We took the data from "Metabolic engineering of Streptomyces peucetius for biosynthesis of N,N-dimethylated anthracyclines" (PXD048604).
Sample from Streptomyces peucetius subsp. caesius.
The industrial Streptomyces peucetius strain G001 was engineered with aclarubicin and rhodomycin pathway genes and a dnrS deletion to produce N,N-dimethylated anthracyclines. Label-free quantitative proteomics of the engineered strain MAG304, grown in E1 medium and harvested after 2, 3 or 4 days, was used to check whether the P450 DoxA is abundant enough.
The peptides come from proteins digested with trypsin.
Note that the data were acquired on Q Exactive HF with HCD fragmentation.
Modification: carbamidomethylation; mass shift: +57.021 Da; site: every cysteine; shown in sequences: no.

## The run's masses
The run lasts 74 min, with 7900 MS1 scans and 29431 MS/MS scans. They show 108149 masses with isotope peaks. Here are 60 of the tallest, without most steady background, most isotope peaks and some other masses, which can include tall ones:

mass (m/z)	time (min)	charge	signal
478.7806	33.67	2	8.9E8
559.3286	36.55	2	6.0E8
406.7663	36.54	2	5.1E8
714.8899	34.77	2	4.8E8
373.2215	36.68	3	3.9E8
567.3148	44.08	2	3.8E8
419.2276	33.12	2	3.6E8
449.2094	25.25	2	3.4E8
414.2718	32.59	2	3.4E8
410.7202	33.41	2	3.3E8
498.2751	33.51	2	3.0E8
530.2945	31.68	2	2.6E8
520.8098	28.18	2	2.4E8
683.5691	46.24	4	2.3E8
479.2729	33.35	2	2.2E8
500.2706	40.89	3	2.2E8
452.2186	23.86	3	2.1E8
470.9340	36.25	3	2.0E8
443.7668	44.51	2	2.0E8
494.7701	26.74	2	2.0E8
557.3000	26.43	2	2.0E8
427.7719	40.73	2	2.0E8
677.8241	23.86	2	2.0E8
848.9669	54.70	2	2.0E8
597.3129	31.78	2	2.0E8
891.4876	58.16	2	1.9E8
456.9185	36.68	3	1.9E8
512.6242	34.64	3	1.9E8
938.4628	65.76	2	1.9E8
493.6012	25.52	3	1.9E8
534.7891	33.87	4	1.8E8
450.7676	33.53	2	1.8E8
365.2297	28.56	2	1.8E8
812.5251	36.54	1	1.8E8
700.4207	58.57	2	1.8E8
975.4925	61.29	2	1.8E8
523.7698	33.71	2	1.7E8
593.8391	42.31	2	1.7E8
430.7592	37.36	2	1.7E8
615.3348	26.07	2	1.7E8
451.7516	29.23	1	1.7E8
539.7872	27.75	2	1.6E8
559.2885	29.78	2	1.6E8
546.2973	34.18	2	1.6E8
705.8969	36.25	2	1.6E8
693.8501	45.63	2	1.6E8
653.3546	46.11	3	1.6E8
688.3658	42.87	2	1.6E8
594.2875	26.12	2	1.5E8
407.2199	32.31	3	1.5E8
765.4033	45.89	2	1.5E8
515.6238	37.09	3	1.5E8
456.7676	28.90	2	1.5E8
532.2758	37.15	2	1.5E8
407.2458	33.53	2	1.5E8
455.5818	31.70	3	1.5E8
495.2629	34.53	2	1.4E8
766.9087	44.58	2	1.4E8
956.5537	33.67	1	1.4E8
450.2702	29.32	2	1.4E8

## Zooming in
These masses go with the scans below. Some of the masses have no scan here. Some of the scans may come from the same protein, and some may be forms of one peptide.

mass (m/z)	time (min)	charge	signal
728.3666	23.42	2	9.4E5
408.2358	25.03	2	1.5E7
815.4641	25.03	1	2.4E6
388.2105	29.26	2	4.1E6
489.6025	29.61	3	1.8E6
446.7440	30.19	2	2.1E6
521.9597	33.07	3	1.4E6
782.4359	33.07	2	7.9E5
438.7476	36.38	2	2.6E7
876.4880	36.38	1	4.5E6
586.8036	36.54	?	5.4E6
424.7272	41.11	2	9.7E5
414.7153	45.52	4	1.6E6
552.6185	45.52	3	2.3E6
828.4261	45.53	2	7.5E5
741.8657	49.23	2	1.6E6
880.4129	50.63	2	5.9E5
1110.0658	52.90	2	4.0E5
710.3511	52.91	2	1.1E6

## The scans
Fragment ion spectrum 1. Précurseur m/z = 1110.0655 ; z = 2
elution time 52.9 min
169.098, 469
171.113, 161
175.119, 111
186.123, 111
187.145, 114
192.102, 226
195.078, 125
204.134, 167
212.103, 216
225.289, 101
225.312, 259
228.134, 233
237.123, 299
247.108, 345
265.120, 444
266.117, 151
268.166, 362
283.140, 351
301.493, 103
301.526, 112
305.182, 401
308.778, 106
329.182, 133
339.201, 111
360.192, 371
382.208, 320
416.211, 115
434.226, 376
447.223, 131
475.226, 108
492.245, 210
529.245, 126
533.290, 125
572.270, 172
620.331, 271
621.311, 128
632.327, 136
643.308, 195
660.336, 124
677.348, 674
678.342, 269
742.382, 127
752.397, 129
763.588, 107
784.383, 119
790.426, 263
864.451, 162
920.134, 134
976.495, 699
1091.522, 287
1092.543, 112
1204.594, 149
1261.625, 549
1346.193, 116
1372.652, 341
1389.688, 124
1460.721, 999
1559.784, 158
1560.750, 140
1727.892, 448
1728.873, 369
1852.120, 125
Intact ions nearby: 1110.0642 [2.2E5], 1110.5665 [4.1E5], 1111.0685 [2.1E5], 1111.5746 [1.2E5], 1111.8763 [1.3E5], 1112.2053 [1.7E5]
Fragment ions:
169.098 → int PA
171.113 → int AV
186.123 → y2-H2O
204.134 → y2
212.103 → int NP
228.134 → int IN
237.123 → a2
247.108 → b2-H2O
265.120 → b2
268.166 → int PAV
283.140 → int NPA
305.182 → y3
329.182 → int TIN
339.201 → int PAVA
360.192 → b3-H2O
382.208 → int NPAV
416.211 → y4-H2O
434.226 → y4
475.226 → b4-NH3
492.245 → b4
533.290 → y5
572.270 → b5-NH3
620.331 → y6
643.308 → b6-NH3
660.336 → b6
677.348 → y7
742.382 → b7-NH3
790.426 → y8
864.451 → y18^2+
976.495 → y10
1091.522 → y11
1204.594 → y12
1261.625 → y13
1372.652 → y14-NH3
1389.688 → y14
1460.721 → y15
1559.784 → y16
1727.892 → y18
Assignment: YTINPAVAQGLDGEIGSVETGK
Probability: 99%

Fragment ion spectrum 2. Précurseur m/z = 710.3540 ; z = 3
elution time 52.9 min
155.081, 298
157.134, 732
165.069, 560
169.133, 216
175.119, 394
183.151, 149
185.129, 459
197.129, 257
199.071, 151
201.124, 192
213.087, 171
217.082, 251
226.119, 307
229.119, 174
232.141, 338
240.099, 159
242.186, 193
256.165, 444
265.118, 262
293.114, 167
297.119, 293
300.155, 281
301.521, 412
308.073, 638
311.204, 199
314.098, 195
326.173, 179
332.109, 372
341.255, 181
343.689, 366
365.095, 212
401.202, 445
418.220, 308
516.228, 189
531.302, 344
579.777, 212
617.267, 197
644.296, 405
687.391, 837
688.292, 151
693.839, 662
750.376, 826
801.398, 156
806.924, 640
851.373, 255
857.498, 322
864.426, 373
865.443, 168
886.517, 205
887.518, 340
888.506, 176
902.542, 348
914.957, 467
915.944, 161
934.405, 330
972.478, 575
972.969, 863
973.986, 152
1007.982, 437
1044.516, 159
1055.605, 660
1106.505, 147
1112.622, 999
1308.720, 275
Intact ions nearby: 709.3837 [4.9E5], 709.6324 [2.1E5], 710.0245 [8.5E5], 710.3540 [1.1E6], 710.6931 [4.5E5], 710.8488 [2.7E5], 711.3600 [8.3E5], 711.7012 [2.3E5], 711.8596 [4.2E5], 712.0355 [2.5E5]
Fragment ions:
157.134 → a2
175.119 → y1
185.129 → b2
232.141 → y2
300.155 → b3
314.098 → int DTD-H2O
332.109 → int DTD
343.689 → y7^2+
401.202 → b4
516.228 → b5
579.777 → y11^2+
644.296 → y12^2+
693.839 → y13^2+
750.376 → y14^2+
801.398 → y8
806.924 → y15^2+
864.426 → y16^2+
914.957 → y17^2+
972.478 → y18^2+
1007.982 → y19^2+
Assignment: LADTDLLVEIEDDRSGGPGR picked at isotope +1
Probability: 90%

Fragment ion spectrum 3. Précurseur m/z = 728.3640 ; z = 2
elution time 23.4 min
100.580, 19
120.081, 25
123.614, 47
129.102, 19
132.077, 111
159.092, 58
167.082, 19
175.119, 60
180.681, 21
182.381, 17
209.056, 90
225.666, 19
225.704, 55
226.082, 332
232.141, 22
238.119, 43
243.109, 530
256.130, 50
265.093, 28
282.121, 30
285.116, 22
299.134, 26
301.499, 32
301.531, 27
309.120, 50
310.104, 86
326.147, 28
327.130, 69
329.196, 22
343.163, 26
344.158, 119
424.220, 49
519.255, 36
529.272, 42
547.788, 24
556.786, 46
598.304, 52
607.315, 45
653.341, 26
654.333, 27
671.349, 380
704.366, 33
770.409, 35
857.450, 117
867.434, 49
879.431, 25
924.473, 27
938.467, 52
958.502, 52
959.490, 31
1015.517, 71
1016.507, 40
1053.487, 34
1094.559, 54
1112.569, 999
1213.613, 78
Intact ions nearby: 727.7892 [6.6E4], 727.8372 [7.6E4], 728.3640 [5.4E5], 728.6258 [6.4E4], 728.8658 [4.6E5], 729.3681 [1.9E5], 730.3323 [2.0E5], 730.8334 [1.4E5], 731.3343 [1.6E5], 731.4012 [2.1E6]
Fragment ions:
175.119 → y1
226.082 → b2-NH3
238.119 → int TPG-H2O
243.109 → b2
256.130 → int TPG
326.147 → b3-H2O
327.130 → b3-NH3
329.196 → y3
343.163 → int PGTS
344.158 → b3
547.788 → y12-H2O^2+
556.786 → y12^2+
598.304 → y13-H2O^2+
607.315 → y13^2+
653.341 → y7-H2O
654.333 → y7-NH3
671.349 → y7
770.409 → y8
857.450 → y9
958.502 → y10
1015.517 → y11
1094.559 → y12-H2O
1112.569 → y12
1213.613 → y13
Assignment: NQTPGTSVPSASGPR
Probability: 99%

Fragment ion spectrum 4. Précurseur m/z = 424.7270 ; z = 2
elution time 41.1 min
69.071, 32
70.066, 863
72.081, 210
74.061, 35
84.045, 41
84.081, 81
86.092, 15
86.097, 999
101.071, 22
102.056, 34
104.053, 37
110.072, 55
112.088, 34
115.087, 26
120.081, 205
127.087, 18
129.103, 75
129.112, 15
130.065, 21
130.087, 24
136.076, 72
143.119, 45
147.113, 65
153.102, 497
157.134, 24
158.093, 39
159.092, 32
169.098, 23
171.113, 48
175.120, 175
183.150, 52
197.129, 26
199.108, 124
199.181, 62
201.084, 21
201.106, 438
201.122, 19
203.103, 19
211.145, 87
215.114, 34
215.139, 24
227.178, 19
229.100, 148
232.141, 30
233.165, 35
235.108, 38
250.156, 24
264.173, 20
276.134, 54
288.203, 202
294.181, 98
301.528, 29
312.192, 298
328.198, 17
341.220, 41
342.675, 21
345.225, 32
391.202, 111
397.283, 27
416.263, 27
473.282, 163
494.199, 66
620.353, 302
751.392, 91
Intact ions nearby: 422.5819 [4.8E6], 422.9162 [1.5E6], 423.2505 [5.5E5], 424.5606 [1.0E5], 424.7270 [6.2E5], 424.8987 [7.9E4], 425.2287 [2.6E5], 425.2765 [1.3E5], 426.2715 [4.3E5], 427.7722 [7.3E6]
Fragment ions:
70.066 → P immonium
86.097 → L/I immonium
104.053 → M immonium
112.088 → R-NH3 immonium
120.081 → F immonium
129.112 → R immonium
143.119 → int LG-CO
158.093 → y1-NH3
171.113 → int LG
175.120 → y1
201.106 → a2
215.114 → y2-NH3
229.100 → b2
232.141 → y2
276.134 → int FGA
328.198 → y3-NH3
345.225 → y3
416.263 → y4
473.282 → y5
620.353 → y6
751.392 → y7
Assignment: PMFGALGR
Probability: 98%

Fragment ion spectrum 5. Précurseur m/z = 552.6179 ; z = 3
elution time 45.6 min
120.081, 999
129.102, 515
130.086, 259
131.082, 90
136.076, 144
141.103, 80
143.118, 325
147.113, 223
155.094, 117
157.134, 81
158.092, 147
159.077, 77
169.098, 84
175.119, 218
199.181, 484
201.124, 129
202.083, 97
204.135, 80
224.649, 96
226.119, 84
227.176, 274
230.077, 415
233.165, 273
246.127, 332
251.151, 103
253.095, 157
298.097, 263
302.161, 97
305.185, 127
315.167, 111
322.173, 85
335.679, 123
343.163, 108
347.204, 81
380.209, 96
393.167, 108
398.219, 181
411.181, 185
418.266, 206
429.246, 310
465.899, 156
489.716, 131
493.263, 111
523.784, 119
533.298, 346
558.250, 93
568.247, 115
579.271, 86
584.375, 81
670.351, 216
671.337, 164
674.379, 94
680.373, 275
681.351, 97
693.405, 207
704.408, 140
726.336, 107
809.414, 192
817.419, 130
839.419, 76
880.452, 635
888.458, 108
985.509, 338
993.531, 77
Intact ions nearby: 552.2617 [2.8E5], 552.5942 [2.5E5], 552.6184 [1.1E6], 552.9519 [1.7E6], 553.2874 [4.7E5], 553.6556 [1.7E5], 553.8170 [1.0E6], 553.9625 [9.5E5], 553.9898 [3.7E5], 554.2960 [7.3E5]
Fragment ions:
120.081 → F immonium
129.102 → y1-H2O
130.086 → y1-NH3
147.113 → y1
201.124 → y4-NH3^2+
233.165 → a2
305.185 → y3
335.679 → y6^2+
380.209 → b3-H2O
398.219 → b3
411.181 → int LHC
418.266 → y4
465.899 → y12^3+
493.263 → y9^2+
533.298 → y5
558.250 → b4
670.351 → y6
671.337 → b5
817.419 → y7
839.419 → b7
888.458 → y8
985.509 → y9
Assignment: FLHCLPAFHDLGTK
Probability: 99%

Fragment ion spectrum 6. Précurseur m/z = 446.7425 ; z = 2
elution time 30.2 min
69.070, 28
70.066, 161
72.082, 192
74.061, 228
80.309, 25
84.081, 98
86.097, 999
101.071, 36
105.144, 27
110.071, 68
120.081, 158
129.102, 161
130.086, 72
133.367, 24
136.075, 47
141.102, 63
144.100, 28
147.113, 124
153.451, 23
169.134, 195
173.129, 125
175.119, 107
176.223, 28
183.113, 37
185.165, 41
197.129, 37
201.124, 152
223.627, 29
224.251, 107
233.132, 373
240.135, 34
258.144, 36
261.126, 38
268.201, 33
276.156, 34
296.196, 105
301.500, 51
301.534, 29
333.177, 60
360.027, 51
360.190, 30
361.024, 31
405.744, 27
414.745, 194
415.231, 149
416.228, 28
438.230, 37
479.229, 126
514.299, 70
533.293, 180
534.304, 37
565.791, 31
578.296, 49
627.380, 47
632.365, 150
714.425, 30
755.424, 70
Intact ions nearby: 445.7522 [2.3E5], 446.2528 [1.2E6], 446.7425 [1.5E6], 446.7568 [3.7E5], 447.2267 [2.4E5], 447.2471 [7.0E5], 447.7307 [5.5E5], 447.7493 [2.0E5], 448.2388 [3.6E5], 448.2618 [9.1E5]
Fragment ions:
72.082 → V immonium
84.081 → K-NH3 immonium
86.097 → L/I immonium
129.102 → y1-H2O
130.086 → y1-NH3
147.113 → y1
173.129 → int SL-CO
183.113 → int SL-H2O
197.129 → b2-CH4SO
201.124 → int SL
233.132 → a2
258.144 → y2-H2O
261.126 → b2
276.156 → y2
296.196 → b3-CH4SO
333.177 → y3
360.190 → b3
414.745 → parent-CH4SO^2+
438.230 → parent-NH3^2+
533.293 → y5
632.365 → y6
Assignment: M[Oxidation]IVSLGEK
Probability: 90%

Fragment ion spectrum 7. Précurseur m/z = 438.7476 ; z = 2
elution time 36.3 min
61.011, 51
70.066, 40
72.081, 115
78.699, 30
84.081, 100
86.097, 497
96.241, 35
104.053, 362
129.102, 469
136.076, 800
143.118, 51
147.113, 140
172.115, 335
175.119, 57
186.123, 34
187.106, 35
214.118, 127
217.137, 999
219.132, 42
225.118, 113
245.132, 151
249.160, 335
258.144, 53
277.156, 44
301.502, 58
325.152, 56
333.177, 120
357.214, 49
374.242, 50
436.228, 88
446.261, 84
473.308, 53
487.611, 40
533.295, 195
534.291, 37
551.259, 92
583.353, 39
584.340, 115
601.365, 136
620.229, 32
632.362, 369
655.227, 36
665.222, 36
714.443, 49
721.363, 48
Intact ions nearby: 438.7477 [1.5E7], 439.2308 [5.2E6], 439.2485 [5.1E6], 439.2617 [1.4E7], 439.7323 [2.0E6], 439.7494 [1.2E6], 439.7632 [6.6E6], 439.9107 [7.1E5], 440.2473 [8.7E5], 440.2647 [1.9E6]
Against scan 6, this peptide measures about 15.99 Da lighter. Shared peaks include that scan's y1, y3, y5 and y6. Shifted by that mass: scan 6's b2 to 245.132.
Fragment ions:
72.081 → V immonium
84.081 → K-NH3 immonium
86.097 → L/I immonium
104.053 → M immonium
129.102 → y1-H2O
147.113 → y1
187.106 → int VS
217.137 → a2
245.132 → b2
258.144 → y2-H2O
333.177 → y3
357.214 → int VSLG
446.261 → y4
533.295 → y5
632.362 → y6
Assignment: MIVSLGEK
Probability: 99%

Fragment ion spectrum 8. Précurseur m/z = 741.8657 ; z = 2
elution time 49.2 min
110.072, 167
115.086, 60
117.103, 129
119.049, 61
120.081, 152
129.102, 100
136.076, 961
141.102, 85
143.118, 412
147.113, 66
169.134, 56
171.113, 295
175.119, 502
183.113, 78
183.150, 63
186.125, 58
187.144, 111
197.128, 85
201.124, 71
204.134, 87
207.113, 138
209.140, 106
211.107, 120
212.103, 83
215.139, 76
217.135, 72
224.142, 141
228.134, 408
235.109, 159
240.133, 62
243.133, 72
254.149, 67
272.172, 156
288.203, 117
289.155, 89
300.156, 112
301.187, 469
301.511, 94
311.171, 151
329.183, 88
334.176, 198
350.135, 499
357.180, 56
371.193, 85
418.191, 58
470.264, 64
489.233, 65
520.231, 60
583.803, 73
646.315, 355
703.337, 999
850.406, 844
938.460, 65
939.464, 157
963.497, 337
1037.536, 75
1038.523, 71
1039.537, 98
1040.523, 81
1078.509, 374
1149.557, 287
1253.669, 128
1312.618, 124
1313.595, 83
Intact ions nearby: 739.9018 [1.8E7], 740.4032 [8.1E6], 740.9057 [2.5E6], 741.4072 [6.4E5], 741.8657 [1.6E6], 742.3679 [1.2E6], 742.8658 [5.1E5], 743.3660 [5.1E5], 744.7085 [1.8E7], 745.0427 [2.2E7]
Fragment ions:
120.081 → F immonium
136.076 → Y immonium
143.118 → a2
171.113 → b2
175.119 → y1
207.113 → int YA-CO
235.109 → int YA
300.156 → int ADL
334.176 → b3
350.135 → int YAD
357.180 → int GPTT
646.315 → y6
703.337 → y7
850.406 → y8
963.497 → y9
1078.509 → y10
1149.557 → y11
1312.618 → y12
Assignment: AVYADLFGPTTGDR
Probability: 99%

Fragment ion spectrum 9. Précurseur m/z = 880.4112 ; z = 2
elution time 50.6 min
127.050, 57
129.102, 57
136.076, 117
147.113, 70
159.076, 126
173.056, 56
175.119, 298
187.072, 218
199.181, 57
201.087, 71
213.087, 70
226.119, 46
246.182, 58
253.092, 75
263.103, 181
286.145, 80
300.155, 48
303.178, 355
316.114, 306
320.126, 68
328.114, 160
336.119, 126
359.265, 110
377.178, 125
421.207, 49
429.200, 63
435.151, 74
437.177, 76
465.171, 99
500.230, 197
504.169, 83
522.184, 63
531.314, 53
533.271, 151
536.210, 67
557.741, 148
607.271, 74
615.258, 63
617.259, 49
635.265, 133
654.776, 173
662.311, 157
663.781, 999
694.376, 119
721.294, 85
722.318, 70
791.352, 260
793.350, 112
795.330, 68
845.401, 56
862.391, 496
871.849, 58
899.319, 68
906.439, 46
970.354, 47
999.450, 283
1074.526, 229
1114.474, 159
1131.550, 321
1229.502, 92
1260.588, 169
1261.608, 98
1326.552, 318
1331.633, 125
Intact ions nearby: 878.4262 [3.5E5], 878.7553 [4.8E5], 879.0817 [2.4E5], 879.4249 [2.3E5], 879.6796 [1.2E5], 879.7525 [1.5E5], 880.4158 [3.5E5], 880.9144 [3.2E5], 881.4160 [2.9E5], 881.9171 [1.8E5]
Fragment ions:
159.076 → a2
175.119 → y1
187.072 → b2
226.119 → int GPA
316.114 → b3
377.178 → y3
429.200 → b4
500.230 → b5
722.318 → y6
793.350 → y7
906.439 → y8
1074.526 → y10
1131.550 → y11
1260.588 → y12
1331.633 → y13
Assignment: DAELAEGPALAMVDSDR
Probability: 99%

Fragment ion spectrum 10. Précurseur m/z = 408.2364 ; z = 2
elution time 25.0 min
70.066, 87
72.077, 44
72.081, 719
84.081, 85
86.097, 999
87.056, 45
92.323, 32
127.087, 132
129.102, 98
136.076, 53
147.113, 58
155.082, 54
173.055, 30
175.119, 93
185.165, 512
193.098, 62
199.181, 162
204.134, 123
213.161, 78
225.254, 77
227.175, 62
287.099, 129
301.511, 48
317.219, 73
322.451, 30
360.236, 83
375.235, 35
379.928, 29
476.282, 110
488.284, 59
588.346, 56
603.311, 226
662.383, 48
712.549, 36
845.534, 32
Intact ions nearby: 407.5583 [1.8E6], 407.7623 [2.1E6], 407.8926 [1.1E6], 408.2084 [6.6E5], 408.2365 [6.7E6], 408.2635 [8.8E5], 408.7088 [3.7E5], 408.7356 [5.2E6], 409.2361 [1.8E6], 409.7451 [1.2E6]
Fragment ions:
72.081 → V immonium
84.081 → K-NH3 immonium
86.097 → L/I immonium
87.056 → N immonium
129.102 → y1-H2O
147.113 → y1
173.055 → int DG
185.165 → a2
204.134 → y2
213.161 → b2
287.099 → int DGN
317.219 → y3
488.284 → y5
603.311 → y6
Assignment: VLDGNLGK
Probability: 99%

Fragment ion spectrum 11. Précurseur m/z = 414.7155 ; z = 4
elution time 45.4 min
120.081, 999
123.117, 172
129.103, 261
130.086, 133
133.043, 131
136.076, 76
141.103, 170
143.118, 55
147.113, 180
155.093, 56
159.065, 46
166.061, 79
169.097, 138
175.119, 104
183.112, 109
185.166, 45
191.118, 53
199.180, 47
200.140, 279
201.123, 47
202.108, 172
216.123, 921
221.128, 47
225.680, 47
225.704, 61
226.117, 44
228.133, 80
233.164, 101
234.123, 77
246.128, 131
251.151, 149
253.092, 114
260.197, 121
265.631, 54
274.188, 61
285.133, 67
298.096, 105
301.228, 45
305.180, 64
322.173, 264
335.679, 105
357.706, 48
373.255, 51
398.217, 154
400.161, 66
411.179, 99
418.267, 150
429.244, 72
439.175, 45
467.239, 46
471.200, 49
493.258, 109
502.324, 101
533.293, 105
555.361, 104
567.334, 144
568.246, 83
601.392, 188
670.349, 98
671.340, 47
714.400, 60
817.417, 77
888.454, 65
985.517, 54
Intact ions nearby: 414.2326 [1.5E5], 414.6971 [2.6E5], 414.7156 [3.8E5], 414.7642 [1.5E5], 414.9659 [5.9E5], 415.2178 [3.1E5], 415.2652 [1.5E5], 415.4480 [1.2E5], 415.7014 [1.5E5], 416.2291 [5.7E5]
The same neutral mass as scan 5, in a different charge state and at about the same time. Recurring here: that scan's y4, y5, y6, y6^2+, y7, y8, y9 and y9^2+.
Fragment ions:
120.081 → F immonium
129.103 → y1-H2O
130.086 → y1-NH3
133.043 → C(cam) immonium
147.113 → y1
201.123 → y4-NH3^2+
233.164 → a2
305.180 → y3
335.679 → y6^2+
398.217 → b3
400.161 → int FHD
411.179 → int LHC
418.267 → y4
471.200 → int AFHD
493.258 → y9^2+
533.293 → y5
568.246 → int PAFHD
670.349 → y6
671.340 → b5
817.417 → y7
888.454 → y8
985.517 → y9
Assignment: FLHCLPAFHDLGTK
Probability: 99%

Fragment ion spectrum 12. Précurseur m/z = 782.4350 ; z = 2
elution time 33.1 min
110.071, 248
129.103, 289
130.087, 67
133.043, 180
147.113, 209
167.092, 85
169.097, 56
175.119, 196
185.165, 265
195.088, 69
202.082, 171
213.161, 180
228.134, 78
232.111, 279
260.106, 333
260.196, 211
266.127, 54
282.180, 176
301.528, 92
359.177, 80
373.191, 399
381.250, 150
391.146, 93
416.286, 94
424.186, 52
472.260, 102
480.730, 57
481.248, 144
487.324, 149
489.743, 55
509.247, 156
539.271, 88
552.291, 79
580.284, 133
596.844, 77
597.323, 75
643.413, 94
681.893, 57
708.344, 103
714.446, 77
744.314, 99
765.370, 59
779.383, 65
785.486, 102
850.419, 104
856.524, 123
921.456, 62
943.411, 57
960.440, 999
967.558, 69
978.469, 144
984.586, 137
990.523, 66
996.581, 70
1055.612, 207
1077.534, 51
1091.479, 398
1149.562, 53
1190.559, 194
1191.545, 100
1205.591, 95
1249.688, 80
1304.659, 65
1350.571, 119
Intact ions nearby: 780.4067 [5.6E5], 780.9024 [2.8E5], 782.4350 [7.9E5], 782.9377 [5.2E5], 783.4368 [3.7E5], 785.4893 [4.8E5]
Fragment ions:
110.071 → H immonium
129.103 → y1-H2O
130.087 → y1-NH3
147.113 → y1
202.082 → b2
228.134 → int AGV
260.196 → y2
266.127 → int GHA
416.286 → y4
480.730 → b11-H2O^2+
481.248 → a5
487.324 → y5
489.743 → b11^2+
509.247 → b5
539.271 → b12^2+
552.291 → a6
580.284 → b6
596.844 → y13^2+
643.413 → y7
681.893 → y15^2+
708.344 → b7
714.446 → y8
779.383 → b8
785.486 → y9
850.419 → b9
856.524 → y10
921.456 → b10
967.558 → y11-NH3
978.469 → b11
984.586 → y11
1055.612 → y12
1077.534 → b12
1205.591 → b14
1249.688 → y14
1304.659 → b15
Assignment: SNIGHAQAAAGVAGVIK
Probability: 95%
Likely also present: IVCVMPENTSQER (2+, m/z 781.87): y1 175.119, b2 213.161, b3 373.191, b4 472.260, y8 960.440, y9 1091.479, y11 1350.571

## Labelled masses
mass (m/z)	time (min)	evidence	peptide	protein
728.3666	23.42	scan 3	NQTPGTSVPSASGPR	-
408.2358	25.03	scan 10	VLDGNLGK	-
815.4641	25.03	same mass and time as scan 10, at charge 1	VLDGNLGK	-
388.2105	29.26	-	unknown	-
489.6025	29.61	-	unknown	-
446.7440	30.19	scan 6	M[Oxidation]IVSLGEK	-
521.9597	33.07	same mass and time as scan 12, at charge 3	SNIGHAQAAAGVAGVIK	-
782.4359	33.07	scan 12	SNIGHAQAAAGVAGVIK	-
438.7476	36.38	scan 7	MIVSLGEK	-
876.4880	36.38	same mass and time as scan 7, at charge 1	MIVSLGEK	-
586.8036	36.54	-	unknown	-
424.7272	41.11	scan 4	PMFGALGR	ureC
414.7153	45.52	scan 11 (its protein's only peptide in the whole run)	FLHCLPAFHDLGTK	argF (rests on one peptide)
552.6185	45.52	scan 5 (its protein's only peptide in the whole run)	FLHCLPAFHDLGTK	argF (rests on one peptide)
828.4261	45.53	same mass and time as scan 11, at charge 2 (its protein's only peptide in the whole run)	FLHCLPAFHDLGTK	argF (rests on one peptide)
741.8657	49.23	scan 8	AVYADLFGPTTGDR	ureC
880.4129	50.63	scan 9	DAELAEGPALAMVDSDR	-
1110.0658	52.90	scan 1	YTINPAVAQGLDGEIGSVETGK	ureC
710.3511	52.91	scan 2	LADTDLLVEIEDDRSGGPGR picked at isotope +1	ureC

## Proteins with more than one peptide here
- Scans 1, 2, 4 and 8: 4 peptides of Urease subunit alpha (ureC, A0ABY6I3H3). These scans cover residues 7-20, 23-42, 413-434 and 481-488 of its 573 residues.